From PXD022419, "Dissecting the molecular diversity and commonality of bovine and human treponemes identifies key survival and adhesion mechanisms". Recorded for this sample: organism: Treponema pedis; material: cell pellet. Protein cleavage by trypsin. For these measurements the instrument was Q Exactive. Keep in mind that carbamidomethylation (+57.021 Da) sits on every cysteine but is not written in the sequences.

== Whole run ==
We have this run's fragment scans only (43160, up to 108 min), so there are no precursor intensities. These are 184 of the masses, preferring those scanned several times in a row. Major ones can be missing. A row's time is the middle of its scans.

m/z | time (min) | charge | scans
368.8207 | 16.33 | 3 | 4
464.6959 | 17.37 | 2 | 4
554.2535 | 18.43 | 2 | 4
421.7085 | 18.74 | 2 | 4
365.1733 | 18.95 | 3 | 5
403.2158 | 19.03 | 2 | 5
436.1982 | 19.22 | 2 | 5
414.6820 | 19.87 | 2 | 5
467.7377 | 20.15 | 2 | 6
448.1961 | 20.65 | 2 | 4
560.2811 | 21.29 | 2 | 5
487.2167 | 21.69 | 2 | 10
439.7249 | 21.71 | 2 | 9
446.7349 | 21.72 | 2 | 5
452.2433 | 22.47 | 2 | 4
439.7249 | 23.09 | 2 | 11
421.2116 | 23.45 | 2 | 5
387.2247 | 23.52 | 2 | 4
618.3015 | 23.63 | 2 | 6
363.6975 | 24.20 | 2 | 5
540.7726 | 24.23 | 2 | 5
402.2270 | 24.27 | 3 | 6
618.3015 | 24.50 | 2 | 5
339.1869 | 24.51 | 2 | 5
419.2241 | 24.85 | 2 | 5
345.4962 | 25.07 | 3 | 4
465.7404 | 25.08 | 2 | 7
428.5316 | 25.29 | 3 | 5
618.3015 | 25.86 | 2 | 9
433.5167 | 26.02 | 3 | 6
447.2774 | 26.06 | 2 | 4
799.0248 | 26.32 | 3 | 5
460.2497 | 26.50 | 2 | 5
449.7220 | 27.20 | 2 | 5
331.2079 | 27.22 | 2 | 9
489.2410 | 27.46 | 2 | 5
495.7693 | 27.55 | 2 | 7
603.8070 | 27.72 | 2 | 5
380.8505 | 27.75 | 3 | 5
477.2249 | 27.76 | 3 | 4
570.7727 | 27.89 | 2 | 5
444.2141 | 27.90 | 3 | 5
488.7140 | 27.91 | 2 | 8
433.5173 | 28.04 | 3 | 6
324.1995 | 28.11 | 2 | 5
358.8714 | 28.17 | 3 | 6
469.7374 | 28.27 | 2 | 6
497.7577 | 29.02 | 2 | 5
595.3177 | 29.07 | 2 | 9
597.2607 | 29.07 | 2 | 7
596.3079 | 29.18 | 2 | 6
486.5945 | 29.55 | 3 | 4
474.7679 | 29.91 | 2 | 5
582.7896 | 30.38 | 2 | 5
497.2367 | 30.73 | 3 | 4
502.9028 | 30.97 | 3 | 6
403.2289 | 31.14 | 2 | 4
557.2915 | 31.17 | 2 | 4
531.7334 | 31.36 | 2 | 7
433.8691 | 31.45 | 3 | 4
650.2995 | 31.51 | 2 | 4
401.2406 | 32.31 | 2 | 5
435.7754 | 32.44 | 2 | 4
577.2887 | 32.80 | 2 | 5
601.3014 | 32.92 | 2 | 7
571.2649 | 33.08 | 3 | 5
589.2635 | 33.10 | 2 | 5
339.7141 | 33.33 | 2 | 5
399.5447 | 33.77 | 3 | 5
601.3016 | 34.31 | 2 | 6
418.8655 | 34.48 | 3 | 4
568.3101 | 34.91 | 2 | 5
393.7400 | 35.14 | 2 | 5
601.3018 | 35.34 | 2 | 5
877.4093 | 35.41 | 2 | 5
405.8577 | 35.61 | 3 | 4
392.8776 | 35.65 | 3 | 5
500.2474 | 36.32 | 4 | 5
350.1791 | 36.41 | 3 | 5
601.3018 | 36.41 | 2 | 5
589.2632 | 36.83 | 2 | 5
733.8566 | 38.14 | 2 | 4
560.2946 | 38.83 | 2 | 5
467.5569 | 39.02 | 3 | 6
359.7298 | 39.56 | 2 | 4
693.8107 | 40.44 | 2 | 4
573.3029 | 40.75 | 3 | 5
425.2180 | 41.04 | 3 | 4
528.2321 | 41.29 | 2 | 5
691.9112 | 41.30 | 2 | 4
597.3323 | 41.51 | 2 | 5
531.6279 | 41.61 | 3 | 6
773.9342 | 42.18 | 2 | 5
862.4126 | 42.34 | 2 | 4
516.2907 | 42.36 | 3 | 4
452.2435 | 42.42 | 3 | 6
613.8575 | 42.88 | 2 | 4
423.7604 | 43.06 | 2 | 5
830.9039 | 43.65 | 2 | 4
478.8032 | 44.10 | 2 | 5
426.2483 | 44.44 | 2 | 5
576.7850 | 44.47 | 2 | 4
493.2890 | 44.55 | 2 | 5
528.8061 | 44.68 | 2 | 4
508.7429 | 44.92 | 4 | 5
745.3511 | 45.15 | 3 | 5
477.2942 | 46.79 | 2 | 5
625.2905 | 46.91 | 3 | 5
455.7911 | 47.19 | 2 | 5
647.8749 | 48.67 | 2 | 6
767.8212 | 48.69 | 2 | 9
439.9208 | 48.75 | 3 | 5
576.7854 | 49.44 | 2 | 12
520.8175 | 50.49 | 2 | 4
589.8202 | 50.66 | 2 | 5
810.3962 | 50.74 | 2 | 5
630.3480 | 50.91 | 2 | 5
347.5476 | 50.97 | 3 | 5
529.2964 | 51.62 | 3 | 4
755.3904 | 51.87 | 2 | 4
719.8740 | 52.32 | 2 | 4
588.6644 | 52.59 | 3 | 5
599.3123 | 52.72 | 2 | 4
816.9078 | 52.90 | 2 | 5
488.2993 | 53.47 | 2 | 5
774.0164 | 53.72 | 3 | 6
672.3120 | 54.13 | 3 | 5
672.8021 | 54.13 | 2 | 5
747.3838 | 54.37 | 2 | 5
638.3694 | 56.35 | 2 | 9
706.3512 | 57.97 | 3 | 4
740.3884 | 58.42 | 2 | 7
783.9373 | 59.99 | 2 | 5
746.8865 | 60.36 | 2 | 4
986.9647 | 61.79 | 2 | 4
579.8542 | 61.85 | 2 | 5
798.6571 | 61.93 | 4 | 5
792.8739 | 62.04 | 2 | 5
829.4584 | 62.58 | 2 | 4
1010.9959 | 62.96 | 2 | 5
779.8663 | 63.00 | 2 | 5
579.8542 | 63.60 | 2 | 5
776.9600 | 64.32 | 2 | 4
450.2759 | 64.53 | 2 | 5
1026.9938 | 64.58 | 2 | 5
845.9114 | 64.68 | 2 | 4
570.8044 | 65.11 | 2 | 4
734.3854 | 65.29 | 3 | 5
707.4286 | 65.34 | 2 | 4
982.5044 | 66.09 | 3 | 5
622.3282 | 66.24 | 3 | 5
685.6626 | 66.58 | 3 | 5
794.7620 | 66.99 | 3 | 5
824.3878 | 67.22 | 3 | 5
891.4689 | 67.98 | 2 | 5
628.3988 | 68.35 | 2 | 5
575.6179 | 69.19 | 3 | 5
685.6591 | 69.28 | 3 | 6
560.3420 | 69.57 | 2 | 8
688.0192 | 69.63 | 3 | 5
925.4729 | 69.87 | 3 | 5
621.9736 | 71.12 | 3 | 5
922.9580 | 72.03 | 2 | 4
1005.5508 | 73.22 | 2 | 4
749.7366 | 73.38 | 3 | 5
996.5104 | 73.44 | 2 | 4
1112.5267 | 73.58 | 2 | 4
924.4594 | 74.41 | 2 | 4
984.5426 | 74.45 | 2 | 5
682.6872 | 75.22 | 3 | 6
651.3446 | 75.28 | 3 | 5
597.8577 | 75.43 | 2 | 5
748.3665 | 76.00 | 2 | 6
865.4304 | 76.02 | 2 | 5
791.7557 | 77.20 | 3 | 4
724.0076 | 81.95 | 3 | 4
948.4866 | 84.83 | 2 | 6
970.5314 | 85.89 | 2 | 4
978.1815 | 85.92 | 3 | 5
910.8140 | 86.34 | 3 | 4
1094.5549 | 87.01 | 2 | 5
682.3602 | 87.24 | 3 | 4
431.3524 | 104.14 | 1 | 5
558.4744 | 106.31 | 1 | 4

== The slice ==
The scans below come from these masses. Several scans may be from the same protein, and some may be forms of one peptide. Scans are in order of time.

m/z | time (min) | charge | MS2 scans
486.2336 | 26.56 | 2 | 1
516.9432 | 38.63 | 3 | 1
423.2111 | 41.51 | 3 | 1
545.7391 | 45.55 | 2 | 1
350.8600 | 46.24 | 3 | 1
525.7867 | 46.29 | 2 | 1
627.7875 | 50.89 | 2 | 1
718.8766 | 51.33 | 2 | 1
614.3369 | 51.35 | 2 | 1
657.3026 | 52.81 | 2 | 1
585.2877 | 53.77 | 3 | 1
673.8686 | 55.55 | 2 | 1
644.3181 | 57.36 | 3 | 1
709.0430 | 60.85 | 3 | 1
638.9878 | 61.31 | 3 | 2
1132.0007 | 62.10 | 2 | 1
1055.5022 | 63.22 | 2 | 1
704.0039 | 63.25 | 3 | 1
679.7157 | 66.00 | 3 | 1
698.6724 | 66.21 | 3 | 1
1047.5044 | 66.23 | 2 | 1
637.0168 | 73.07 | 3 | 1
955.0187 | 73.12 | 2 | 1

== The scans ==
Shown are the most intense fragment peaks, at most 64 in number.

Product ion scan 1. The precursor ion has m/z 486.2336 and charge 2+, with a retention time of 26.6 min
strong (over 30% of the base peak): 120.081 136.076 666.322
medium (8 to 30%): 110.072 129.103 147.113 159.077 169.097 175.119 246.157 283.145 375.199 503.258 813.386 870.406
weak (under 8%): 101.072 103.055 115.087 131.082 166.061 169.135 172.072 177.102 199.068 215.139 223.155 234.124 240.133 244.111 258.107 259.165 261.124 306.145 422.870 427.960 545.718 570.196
Suggested sequence: TGFYQEAR (confidence 99%)
Peaks accounted for:
  101.072 immonium Q
  120.081 immonium F
  131.082 a2
  136.076 immonium Y
  159.077 b2
  175.119 y1
  246.157 y2
  258.107 internal QE
  306.145 b3
  375.199 y3
  503.258 y4
  666.322 y5
  813.386 y6
  870.406 y7

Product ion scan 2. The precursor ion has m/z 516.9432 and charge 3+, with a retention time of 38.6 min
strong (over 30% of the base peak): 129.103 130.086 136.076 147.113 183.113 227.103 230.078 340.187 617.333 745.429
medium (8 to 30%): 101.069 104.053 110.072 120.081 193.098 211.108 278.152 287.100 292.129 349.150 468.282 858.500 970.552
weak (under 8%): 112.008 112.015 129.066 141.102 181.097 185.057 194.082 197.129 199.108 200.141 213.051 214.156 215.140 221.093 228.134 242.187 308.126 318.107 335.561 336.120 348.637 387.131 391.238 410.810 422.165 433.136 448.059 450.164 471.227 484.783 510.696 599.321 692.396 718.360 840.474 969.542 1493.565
Suggested sequence: LNDGYQIKPEIMK (confidence 99%)
Peaks accounted for:
  101.069 immonium Q
  104.053 immonium M
  129.103 y1-H2O
  130.086 y1-NH3
  136.076 immonium Y
  147.113 y1
  193.098 internal GY-CO
  199.108 internal PE-CO
  200.141 a2
  211.108 b2-NH3
  221.093 internal GY
  227.103 internal PE
  228.134 b2
  230.078 internal ND
  242.187 internal IK
  278.152 y2
  287.100 internal NDG
  292.129 internal YQ
  336.120 internal DGY
  340.187 internal PEI
  349.150 internal GYQ
  391.238 y3
  450.164 internal NDGY
  468.282 internal IKPE
  471.227 internal PEIM
  484.783 y8-H2O^2+
  599.321 y5-H2O
  617.333 y5
  718.360 y12^2+
  745.429 y6
  969.542 y8-NH3

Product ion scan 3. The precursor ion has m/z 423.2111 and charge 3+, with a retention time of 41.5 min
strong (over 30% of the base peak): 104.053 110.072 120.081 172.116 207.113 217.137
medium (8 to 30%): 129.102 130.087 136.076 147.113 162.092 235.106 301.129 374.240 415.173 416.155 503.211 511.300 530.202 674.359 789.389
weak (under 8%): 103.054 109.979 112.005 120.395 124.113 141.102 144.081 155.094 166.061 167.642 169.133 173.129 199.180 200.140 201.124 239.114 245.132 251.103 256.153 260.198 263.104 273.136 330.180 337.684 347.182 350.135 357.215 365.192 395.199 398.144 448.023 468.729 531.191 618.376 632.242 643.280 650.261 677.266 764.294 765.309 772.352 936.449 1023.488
Suggested sequence: MISFDYHNLK (confidence 99%)
Peaks accounted for:
  104.053 immonium M
  110.072 immonium H
  120.081 immonium F
  129.102 y1-H2O
  130.087 y1-NH3
  136.076 immonium Y
  147.113 y1
  173.129 internal IS-CO
  201.124 internal IS
  207.113 internal SF-CO
  217.137 a2
  235.106 internal SF
  245.132 b2
  256.153 y4^2+
  260.198 y2
  263.104 internal FD
  273.136 internal YH-CO
  301.129 internal YH
  337.684 y5^2+
  350.135 internal SFD
  357.215 y3-NH3
  365.192 internal HNL
  374.240 y3
  395.199 y6^2+
  415.173 internal YHN
  416.155 internal DYH
  468.729 y7^2+
  511.300 y4
  530.202 internal DYHN
  674.359 y5
  772.352 y6-NH3
  789.389 y6
  936.449 y7
  1023.488 y8

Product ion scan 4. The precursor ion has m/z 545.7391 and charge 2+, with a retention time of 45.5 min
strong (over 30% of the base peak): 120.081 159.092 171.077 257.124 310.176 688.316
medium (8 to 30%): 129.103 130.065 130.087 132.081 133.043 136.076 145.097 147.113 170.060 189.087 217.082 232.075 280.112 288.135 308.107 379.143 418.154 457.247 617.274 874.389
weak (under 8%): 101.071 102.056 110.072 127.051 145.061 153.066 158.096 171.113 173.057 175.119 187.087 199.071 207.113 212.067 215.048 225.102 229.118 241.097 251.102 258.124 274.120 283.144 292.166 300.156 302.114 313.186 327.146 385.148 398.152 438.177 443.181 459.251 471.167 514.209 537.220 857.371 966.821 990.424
Suggested sequence: TDWACFYK (confidence 99%)
Peaks accounted for:
  120.081 immonium F
  129.103 y1-H2O
  130.087 y1-NH3
  133.043 immonium C(cam)
  136.076 immonium Y
  147.113 y1
  159.092 immonium W
  189.087 a2
  199.071 b2-H2O
  217.082 b2
  232.075 internal AC
  258.124 internal WA
  274.120 internal DW-CO
  280.112 internal CF-CO
  292.166 y2-H2O
  302.114 internal DW
  308.107 internal CF
  310.176 y2
  379.143 internal ACF
  385.148 b3-H2O
  418.154 internal WAC
  457.247 y3
  471.167 internal CFY
  537.220 prec-NH3^2+
  617.274 y4
  688.316 y5
  857.371 y6-NH3
  874.389 y6

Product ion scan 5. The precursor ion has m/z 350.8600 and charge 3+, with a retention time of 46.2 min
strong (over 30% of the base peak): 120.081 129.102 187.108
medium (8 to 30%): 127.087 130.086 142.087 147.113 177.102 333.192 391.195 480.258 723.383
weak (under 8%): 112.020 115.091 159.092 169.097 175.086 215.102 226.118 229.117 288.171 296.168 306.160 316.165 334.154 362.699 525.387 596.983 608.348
Suggested sequence: DVIDKFWK (confidence 99%)
Peaks accounted for:
  120.081 immonium F
  129.102 y1-H2O
  130.086 y1-NH3
  147.113 y1
  159.092 immonium W
  187.108 a2
  215.102 b2
  229.117 internal ID
  296.168 y4-NH3^2+
  306.160 internal FW-CO
  316.165 y2-NH3
  333.192 y2
  334.154 internal FW
  391.195 internal DKF
  480.258 y3
  608.348 y4
  723.383 y5

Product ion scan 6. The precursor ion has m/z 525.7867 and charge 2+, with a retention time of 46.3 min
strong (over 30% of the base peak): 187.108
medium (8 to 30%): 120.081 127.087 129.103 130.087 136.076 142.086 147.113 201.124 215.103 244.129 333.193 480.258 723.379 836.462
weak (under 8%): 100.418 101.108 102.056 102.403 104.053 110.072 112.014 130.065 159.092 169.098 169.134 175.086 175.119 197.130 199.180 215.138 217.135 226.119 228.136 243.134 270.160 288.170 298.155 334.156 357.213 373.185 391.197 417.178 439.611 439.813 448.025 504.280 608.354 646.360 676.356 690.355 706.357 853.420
Same neutral mass as scan 5, in a different charge state and at about the same time. Shared peaks include that scan's b2, y1, y2, y3, y4 and y5.
Suggested sequence: DVIDKFWK (confidence 99%)
Peaks accounted for:
  101.108 immonium K
  120.081 immonium F
  129.103 y1-H2O
  130.087 y1-NH3
  147.113 y1
  159.092 immonium W
  187.108 a2
  215.103 b2
  244.129 internal DK
  333.193 y2
  334.156 internal FW
  357.213 internal IDK
  391.197 internal DKF
  480.258 y3
  504.280 internal IDKF
  608.354 y4
  706.357 y5-NH3
  723.379 y5
  836.462 y6

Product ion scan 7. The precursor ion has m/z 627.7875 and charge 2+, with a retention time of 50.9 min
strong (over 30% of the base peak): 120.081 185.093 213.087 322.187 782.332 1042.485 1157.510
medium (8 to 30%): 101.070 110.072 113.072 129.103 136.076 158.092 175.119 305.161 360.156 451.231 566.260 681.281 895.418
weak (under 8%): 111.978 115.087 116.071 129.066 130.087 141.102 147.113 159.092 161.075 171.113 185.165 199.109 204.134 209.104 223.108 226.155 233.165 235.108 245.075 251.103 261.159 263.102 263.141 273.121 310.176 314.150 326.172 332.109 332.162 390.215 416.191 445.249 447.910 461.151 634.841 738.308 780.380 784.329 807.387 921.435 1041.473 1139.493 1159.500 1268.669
Suggested sequence: PDFLTDDEFR (confidence 99%)
Peaks accounted for:
  120.081 immonium F
  158.092 y1-NH3
  175.119 y1
  185.093 a2
  213.087 b2
  233.165 internal FL-CO
  235.108 internal DF-CO
  245.075 internal DE
  261.159 internal FL
  263.102 internal DF
  305.161 y2-NH3
  322.187 y2
  332.109 internal TDD
  332.162 a3
  360.156 b3
  451.231 y3
  461.151 internal TDDE
  566.260 y4
  681.281 y5
  782.332 y6
  895.418 y7
  1042.485 y8
  1139.493 y9-H2O
  1157.510 y9

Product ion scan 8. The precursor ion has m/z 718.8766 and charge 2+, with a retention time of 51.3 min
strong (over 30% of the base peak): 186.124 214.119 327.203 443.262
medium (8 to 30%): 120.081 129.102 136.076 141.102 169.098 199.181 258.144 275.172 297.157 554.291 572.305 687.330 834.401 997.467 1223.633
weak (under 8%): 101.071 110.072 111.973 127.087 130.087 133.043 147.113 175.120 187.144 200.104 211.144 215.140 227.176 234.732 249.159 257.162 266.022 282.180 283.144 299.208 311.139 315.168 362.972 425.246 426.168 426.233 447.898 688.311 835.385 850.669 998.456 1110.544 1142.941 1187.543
Suggested sequence: NVLIYFDEPAQK (confidence 99%)
Peaks accounted for:
  101.071 immonium Q
  120.081 immonium F
  129.102 y1-H2O
  130.087 y1-NH3
  136.076 immonium Y
  141.102 internal PA-CO
  147.113 y1
  169.098 internal PA
  186.124 a2
  199.181 internal LI-CO
  200.104 internal AQ
  214.119 b2
  227.176 internal LI
  257.162 y2-H2O
  258.144 y2-NH3
  275.172 y2
  283.144 internal YF-CO
  297.157 internal PAQ
  299.208 a3
  311.139 internal YF
  327.203 b3
  426.168 internal YFD
  426.233 y4-NH3
  443.262 y4
  554.291 y5-H2O
  572.305 y5
  687.330 y6
  834.401 y7
  997.467 y8
  1110.544 y9
  1223.633 y10

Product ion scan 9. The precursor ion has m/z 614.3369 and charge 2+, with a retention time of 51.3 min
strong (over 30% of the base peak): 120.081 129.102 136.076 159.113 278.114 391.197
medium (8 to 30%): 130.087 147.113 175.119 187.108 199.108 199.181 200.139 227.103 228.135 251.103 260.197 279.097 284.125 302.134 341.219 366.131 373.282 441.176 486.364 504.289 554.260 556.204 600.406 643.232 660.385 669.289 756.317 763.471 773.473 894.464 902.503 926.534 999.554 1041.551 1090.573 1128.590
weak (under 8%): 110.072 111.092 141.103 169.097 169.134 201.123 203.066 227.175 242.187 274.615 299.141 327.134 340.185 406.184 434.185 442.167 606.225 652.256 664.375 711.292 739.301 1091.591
Suggested sequence: VSDYYNLILK (confidence 99%)
Peaks accounted for:
  129.102 y1-H2O
  130.087 y1-NH3
  136.076 immonium Y
  147.113 y1
  159.113 a2
  169.097 b2-H2O
  187.108 b2
  242.187 y2-H2O
  260.197 y2
  284.125 b3-H2O
  302.134 b3
  341.219 internal NLI
  366.131 internal SDY
  373.282 y3
  391.197 internal YNL
  441.176 internal YYN
  486.364 y4
  554.260 internal YYNL
  556.204 internal DYYN
  600.406 y5
  763.471 y6
  926.534 y7
  1041.551 y8
  1128.590 y9

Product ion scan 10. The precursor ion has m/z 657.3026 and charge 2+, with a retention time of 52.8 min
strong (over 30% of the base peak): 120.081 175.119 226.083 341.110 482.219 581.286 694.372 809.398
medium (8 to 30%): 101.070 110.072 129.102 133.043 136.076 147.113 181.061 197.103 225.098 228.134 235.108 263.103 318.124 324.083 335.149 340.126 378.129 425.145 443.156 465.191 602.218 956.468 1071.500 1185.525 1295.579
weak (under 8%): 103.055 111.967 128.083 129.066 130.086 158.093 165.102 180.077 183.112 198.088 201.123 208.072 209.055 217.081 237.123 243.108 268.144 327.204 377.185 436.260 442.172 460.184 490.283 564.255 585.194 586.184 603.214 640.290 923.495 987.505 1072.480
Suggested sequence: QNDFDIVFCR (confidence 99%)
Peaks accounted for:
  101.070 a1
  120.081 immonium F
  133.043 immonium C(cam)
  158.093 y1-NH3
  175.119 y1
  225.098 b2-H2O
  226.083 b2-NH3
  235.108 internal DF-CO
  243.108 b2
  263.103 internal DF
  318.124 y2-NH3
  335.149 y2
  340.126 b3-H2O
  341.110 b3-NH3
  378.129 internal DFD
  465.191 y3-NH3
  482.219 y3
  564.255 y4-NH3
  581.286 y4
  602.218 b5-H2O
  694.372 y5
  809.398 y6
  956.468 y7
  1071.500 y8
  1185.525 y9

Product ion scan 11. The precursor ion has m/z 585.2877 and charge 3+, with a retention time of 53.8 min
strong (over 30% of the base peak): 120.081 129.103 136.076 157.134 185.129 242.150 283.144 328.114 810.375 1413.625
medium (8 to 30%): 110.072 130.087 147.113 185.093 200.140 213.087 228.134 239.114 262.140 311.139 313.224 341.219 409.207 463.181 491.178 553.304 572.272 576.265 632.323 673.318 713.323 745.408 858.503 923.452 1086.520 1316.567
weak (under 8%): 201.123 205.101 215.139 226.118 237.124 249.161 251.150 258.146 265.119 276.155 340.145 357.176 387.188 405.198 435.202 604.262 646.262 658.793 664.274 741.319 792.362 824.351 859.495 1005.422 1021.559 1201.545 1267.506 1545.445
Suggested sequence: IAGVPDDYLHTYFDK (confidence 99%)
Peaks accounted for:
  110.072 immonium H
  120.081 immonium F
  129.103 y1-H2O
  130.087 y1-NH3
  136.076 immonium Y
  147.113 y1
  157.134 a2
  185.093 internal PD-CO
  185.129 b2
  213.087 internal PD
  228.134 internal AGV
  237.124 internal TY-CO
  239.114 internal HT
  242.150 b3
  251.150 internal LH
  262.140 y2
  265.119 internal TY
  313.224 a4
  328.114 internal PDD
  341.219 b4
  409.207 y3
  491.178 internal PDDY
  553.304 b6
  572.272 y4
  604.262 internal PDDYL
  658.793 y10^2+
  673.318 y5
  741.319 internal PDDYLH
  792.362 y6-H2O
  810.375 y6
  923.452 y7
  1086.520 y8
  1201.545 y9
  1316.567 y10
  1413.625 y11
Probable second peptide in the scan: FYLINLEEK, charge 2, m/z 584.82; its peaks: y2 276.155, b2 311.139, y3 405.198, y5 632.323, y6 745.408, y8 1021.559

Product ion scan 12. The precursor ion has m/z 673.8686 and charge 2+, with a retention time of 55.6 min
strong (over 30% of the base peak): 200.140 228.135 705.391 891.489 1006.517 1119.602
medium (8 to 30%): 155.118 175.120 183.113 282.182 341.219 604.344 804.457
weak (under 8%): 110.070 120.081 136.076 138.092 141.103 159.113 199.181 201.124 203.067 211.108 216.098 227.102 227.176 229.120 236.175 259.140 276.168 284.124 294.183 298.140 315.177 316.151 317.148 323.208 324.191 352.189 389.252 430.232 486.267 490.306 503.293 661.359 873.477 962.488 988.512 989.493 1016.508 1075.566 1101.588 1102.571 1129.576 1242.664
Suggested sequence: NLLDSVTTNLTR (confidence 99%)
Peaks accounted for:
  175.120 y1
  183.113 internal VT-H2O
  199.181 internal LL-CO
  200.140 a2
  201.124 internal VT
  203.067 internal DS
  211.108 b2-NH3
  216.098 internal TN
  227.176 internal LL
  228.135 b2
  229.120 internal LD
  259.140 y2-NH3
  276.168 y2
  298.140 internal LDS-H2O
  316.151 internal LDS
  317.148 internal TTN
  323.208 b3-H2O
  324.191 b3-NH3
  341.219 b3
  389.252 y3
  430.232 internal TTNL
  486.267 y4-NH3
  503.293 y4
  604.344 y5
  705.391 y6
  804.457 y7
  873.477 y8-H2O
  891.489 y8
  988.512 y9-H2O
  989.493 y9-NH3
  1006.517 y9
  1101.588 y10-H2O
  1102.571 y10-NH3
  1119.602 y10

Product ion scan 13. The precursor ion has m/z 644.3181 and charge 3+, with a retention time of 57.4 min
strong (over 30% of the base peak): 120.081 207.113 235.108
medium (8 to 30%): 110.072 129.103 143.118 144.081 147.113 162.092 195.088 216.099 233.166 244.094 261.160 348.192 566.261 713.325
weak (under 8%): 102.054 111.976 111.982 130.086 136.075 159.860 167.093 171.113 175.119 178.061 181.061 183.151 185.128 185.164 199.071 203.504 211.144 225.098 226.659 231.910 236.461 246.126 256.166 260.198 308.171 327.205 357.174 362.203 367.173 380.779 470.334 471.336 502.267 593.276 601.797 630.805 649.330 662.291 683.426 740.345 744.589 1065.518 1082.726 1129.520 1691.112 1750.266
Suggested sequence: SFLFIGHSESLFGM(+15.99)NTK (confidence 99%)
Peaks accounted for:
  102.054 immonium E
  110.072 immonium H
  120.081 immonium F
  129.103 y1-H2O
  130.086 y1-NH3
  143.118 internal IG-CO
  147.113 y1
  167.093 internal GH-CO
  171.113 internal IG
  195.088 internal GH
  207.113 a2
  216.099 internal NT
  225.098 internal HS
  233.166 internal FL-CO
  235.108 b2
  261.160 internal FL
  308.171 internal IGH
  348.192 b3
  362.203 y3
  566.261 y5
  649.330 y6-CH4SO
  713.325 y6
  1065.518 y10-CH4SO
  1129.520 y10

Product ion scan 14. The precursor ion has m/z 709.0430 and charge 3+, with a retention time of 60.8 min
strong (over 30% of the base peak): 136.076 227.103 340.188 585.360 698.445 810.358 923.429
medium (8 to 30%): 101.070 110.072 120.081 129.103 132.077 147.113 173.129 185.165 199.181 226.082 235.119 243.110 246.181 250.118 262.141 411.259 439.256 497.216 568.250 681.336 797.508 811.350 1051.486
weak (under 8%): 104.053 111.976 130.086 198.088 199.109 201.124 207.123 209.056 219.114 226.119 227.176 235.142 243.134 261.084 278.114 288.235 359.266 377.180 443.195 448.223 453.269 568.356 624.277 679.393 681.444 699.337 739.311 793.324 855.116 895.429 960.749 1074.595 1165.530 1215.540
Suggested sequence: NQPHFDALQNYVIPELVK (confidence 99%)
Peaks accounted for:
  101.070 immonium Q
  110.072 immonium H
  120.081 immonium F
  129.103 y1-H2O
  130.086 y1-NH3
  136.076 immonium Y
  147.113 y1
  199.109 internal PE-CO
  207.123 internal PH-CO
  226.082 b2-NH3
  226.119 internal QP
  227.103 internal PE
  235.119 internal PH
  243.110 b2
  243.134 internal EL
  246.181 y2
  250.118 internal NY-CO
  278.114 internal NY
  340.188 internal IPE
  359.266 y3
  377.180 internal NYV
  439.256 internal VIPE
  453.269 internal IPEL
  497.216 internal PHFD
  568.250 internal PHFDA
  585.360 y5
  624.277 b5
  681.336 internal PHFDAL
  698.445 y6
  739.311 b6
  793.324 b7-NH3
  797.508 y7
  810.358 b7
  923.429 b8
  1051.486 b9
  1165.530 b10

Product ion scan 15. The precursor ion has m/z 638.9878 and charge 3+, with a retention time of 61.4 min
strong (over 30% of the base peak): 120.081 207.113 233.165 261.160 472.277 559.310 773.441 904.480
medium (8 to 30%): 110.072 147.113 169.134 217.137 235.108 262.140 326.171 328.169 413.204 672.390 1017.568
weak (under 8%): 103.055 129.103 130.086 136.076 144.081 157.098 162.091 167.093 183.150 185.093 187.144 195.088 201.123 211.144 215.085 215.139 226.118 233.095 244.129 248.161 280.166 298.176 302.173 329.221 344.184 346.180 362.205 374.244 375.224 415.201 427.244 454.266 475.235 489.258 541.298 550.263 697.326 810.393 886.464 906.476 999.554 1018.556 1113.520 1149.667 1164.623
Relative to scan 13, this peptide measures about 15.99 Da lighter. The peaks in common include that scan's b2, y1 and y3. Shifted by that mass: scan 13's y5 to 550.263, y6 to 697.326, y10 to 1113.520.
Suggested sequence: SFLFIGHSESLFGMNTK (confidence 90%)
Peaks accounted for:
  110.072 immonium H
  120.081 immonium F
  129.103 y1-H2O
  130.086 y1-NH3
  147.113 y1
  207.113 a2
  235.108 b2
  248.161 y2
  362.205 y3
  475.235 y4-H2O
  550.263 y5
  697.326 y6
  1113.520 y10
Probable second peptide in the scan: IFIMTLSPIDK, charge 2, m/z 639.36; its peaks: b2 261.160, y2 262.140, b3 374.244, y3 375.224, y4 472.277, y5 559.310, y6 672.390, y7 773.441, y8 904.480, y9 1017.568

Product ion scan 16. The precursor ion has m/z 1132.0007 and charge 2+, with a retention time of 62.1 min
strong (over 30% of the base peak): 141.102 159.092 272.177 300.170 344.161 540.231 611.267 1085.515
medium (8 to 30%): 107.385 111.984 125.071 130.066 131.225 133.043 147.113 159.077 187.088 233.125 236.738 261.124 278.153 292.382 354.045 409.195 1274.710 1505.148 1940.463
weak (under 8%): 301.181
Suggested sequence: IWSAGCSTGEEPYTIAMMMK (confidence 90%)
Peaks accounted for:
  133.043 immonium C(cam)
  147.113 y1
  159.077 internal SA
  159.092 immonium W
  261.124 y2-NH3
  272.177 a2
  278.153 y2
  300.170 b2
  409.195 y3
  540.231 y4
  611.267 y5
  1085.515 y9

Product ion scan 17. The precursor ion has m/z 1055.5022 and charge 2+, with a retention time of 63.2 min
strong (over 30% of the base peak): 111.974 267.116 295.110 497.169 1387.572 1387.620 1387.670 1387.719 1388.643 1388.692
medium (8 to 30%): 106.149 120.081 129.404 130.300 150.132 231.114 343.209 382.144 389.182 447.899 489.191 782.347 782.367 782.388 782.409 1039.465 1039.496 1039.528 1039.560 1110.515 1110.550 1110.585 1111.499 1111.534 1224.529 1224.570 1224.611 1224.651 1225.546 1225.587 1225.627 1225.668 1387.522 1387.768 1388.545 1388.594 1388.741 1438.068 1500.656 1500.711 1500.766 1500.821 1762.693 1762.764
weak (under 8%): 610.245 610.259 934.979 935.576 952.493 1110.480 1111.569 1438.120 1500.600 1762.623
Suggested sequence: M(+15.99)FSDLIYNASGITFSASNR (confidence 99%)
Peaks accounted for:
  120.081 immonium F
  231.114 b2-CH4SO
  267.116 a2
  295.110 b2
  382.144 b3
  497.169 b4
  610.259 b5
  782.388 y7
  952.493 y9
  1039.528 y10
  1110.550 y11
  1224.611 y12
  1387.670 y13
  1500.766 y14

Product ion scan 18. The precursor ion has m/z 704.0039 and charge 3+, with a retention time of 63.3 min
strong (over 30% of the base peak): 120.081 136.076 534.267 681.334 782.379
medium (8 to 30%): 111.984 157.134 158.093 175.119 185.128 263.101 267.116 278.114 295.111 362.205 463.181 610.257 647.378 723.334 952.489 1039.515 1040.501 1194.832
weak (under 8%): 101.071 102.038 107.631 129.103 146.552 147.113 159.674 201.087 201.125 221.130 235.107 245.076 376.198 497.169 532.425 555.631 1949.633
Same neutral mass as scan 17, at another charge and at about the same time. Shared peaks include that scan's b2, b4, b5, y7, y9 and y10.
Suggested sequence: M(+15.99)FSDLIYNASGITFSASNR (confidence 99%)
Peaks accounted for:
  120.081 immonium F
  136.076 immonium Y
  158.093 y1-NH3
  175.119 y1
  235.107 internal FS
  267.116 a2
  278.114 internal YN
  295.111 b2
  362.205 internal ITF
  376.198 y3
  497.169 b4
  534.267 y5
  610.257 b5
  681.334 y6
  723.334 b6
  782.379 y7
  952.489 y9
  1039.515 y10

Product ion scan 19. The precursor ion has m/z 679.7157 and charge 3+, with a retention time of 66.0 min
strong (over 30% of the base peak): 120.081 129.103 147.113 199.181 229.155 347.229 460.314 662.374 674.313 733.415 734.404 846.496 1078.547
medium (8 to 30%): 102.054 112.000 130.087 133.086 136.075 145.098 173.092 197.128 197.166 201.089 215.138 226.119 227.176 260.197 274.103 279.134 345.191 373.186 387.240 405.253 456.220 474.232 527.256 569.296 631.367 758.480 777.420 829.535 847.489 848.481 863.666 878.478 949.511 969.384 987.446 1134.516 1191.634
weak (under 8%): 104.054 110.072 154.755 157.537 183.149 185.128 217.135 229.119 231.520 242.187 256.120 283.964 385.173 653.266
Suggested sequence: KYLPAGFTAEIIASDLSLK (confidence 99%)
Peaks accounted for:
  102.054 immonium E
  120.081 immonium F
  129.103 y1-H2O
  130.087 y1-NH3
  136.075 immonium Y
  145.098 internal TA-CO
  147.113 y1
  173.092 internal TA
  185.128 internal IA
  199.181 internal II-CO
  201.089 internal AE
  226.119 internal PAG
  227.176 internal II
  229.119 internal DL
  242.187 y2-H2O
  260.197 y2
  274.103 internal ASD
  347.229 y3
  373.186 internal PAGF
  387.240 b3-H2O
  405.253 b3
  460.314 y4
  474.232 internal PAGFT
  662.374 y6
  733.415 y7
  777.420 b7
  846.496 y8
  878.478 b8
  949.511 b9
  1078.547 b10
  1191.634 b11

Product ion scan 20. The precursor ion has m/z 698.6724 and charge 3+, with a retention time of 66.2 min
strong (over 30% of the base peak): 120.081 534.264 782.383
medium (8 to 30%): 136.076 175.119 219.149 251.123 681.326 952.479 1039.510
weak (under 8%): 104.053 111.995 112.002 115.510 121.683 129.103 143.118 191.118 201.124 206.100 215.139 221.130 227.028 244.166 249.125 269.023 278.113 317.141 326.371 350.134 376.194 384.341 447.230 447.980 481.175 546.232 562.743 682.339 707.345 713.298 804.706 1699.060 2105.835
Relative to scan 17, this peptide measures about 15.99 Da lighter. Shared peaks include that scan's y7, y9 and y10. Moved by the same mass: scan 17's b4 to 481.175.
Suggested sequence: MFSDLIYNASGITFSASNR (confidence 99%)
Peaks accounted for:
  104.053 immonium M
  120.081 immonium F
  136.076 immonium Y
  175.119 y1
  215.139 internal IT
  221.130 internal TF-CO
  249.125 internal TF
  251.123 a2
  278.113 internal YN
  350.134 internal FSD
  376.194 y3
  447.230 y4
  481.175 b4
  534.264 y5
  681.326 y6
  707.345 b6
  782.383 y7
  952.479 y9
  1039.510 y10

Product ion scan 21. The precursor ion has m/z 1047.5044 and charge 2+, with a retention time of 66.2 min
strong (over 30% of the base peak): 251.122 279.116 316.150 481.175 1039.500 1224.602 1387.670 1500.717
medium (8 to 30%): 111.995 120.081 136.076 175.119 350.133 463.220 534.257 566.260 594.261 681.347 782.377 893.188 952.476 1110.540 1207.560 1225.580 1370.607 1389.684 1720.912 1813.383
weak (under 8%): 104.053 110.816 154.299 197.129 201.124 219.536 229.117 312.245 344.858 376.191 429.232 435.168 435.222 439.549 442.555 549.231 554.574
The same neutral mass as scan 20, in a different charge state and at about the same time. Recurring here: scan 20's b4, y1, y3, y5, y7, y9 and y10.
Suggested sequence: MFSDLIYNASGITFSASNR (confidence 99%)
Peaks accounted for:
  104.053 immonium M
  120.081 immonium F
  136.076 immonium Y
  175.119 y1
  201.124 internal DL-CO
  229.117 internal DL
  251.122 a2
  279.116 b2
  316.150 internal SDL
  350.133 internal FSD
  376.191 y3
  429.232 internal SDLI
  463.220 internal FSDL
  481.175 b4
  534.257 y5
  566.260 a5
  594.261 b5
  782.377 y7
  952.476 y9
  1039.500 y10
  1110.540 y11
  1207.560 y12-NH3
  1224.602 y12
  1370.607 y13-NH3
  1387.670 y13
  1500.717 y14

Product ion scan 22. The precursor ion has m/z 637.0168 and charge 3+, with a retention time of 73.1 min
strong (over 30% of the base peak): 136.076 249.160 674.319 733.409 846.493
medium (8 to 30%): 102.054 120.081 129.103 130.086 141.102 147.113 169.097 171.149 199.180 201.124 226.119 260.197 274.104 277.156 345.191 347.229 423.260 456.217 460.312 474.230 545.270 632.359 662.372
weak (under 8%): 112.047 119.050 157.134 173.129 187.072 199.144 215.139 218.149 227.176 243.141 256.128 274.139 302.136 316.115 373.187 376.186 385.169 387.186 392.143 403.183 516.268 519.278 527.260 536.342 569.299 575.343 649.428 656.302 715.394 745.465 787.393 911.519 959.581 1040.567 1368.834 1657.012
Compared with scan 19, this peptide measures about 128.10 Da lighter. Recurring here: scan 19's y1, y2, y3, y4, y6, y7 and y8. Moved by the same mass: scan 19's b3 to 277.156 (b2 here).
Suggested sequence: YLPAGFTAEIIASDLSLK (confidence 99%)
Peaks accounted for:
  102.054 immonium E
  120.081 immonium F
  129.103 y1-H2O
  130.086 y1-NH3
  136.076 immonium Y
  141.102 internal PA-CO
  147.113 y1
  169.097 internal PA
  173.129 internal LS-CO
  199.180 internal II-CO
  201.124 internal LS
  226.119 internal PAG
  227.176 internal II
  249.160 a2
  260.197 y2
  274.104 internal ASD
  277.156 b2
  302.136 internal TAE
  347.229 y3
  373.187 internal PAGF
  387.186 internal IASD
  403.183 internal SDLS
  460.312 y4
  545.270 internal PAGFTA
  575.343 y5
  662.372 y6
  715.394 y7-H2O
  733.409 y7
  846.493 y8
  959.581 y9

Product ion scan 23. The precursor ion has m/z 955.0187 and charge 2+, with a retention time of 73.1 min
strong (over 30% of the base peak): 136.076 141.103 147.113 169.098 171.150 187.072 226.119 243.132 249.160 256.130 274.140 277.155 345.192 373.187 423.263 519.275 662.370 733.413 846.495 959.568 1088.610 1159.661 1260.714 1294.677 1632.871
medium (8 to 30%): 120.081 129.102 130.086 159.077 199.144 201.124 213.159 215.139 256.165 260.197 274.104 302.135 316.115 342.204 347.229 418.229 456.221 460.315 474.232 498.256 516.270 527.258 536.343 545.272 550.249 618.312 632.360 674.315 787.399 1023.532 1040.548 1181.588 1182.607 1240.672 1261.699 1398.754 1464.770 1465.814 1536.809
The same neutral mass as scan 22, in a different charge state and at about the same time. Shared peaks include that scan's y1, y2, y3, y4, y6, y7, y8 and y9.
Suggested sequence: YLPAGFTAEIIASDLSLK (confidence 99%)
Peaks accounted for:
  120.081 immonium F
  129.102 y1-H2O
  130.086 y1-NH3
  136.076 immonium Y
  141.103 internal PA-CO
  147.113 y1
  159.077 internal AS
  169.098 internal PA
  201.124 internal LS
  215.139 internal EI-CO
  226.119 internal PAG
  243.132 internal EI
  249.160 a2
  260.197 y2
  274.104 internal ASD
  277.155 b2
  302.135 internal TAE
  347.229 y3
  373.187 internal PAGF
  460.315 y4
  474.232 internal PAGFT
  545.272 internal PAGFTA
  662.370 y6
  733.413 y7
  846.495 y8
  959.568 y9
  1088.610 y10
  1159.661 y11
  1260.714 y12
  1464.770 y14
  1632.871 y16

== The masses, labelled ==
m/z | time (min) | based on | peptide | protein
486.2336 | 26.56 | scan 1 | TGFYQEAR | cheR
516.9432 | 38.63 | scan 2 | LNDGYQIKPEIMK | cheR
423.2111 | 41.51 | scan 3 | MISFDYHNLK | cheR
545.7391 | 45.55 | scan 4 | TDWACFYK | cheR
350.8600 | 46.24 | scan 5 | DVIDKFWK | cheR
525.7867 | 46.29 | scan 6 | DVIDKFWK | cheR
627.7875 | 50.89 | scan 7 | PDFLTDDEFR | cheR
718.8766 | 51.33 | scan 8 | NVLIYFDEPAQK | cheR
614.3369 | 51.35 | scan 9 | VSDYYNLILK | cheR
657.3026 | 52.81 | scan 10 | QNDFDIVFCR | cheR
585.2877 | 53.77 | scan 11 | IAGVPDDYLHTYFDK | cheR
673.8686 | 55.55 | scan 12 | NLLDSVTTNLTR | cheR
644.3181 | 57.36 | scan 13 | SFLFIGHSESLFGM(+15.99)NTK | cheR
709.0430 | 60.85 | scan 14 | NQPHFDALQNYVIPELVK | cheR
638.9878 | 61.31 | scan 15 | SFLFIGHSESLFGMNTK | cheR
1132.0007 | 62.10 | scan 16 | IWSAGCSTGEEPYTIAMMMK | cheR
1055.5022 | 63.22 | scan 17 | M(+15.99)FSDLIYNASGITFSASNR | cheR
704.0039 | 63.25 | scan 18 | M(+15.99)FSDLIYNASGITFSASNR | cheR
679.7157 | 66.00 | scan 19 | KYLPAGFTAEIIASDLSLK | cheR
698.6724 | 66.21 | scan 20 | MFSDLIYNASGITFSASNR | cheR
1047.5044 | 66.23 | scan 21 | MFSDLIYNASGITFSASNR | cheR
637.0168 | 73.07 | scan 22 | YLPAGFTAEIIASDLSLK | cheR
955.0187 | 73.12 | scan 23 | YLPAGFTAEIIASDLSLK | cheR

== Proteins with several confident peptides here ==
- Scans 1, 2, 3, 4, 5, 6, 7, 8, 9, 10, 11, 12, 13, 14, 15, 16, 17, 18, 19, 20, 21, 22 and 23: 17 peptides of protein-glutamate O-methyltransferase (cheR, S6A8K1, Treponema pedis). These scans cover residues 2-30, 49-58, 65-76, 80-97, 109-147, 154-199, 204-233, 239-255 and 261-268 of its 271 residues.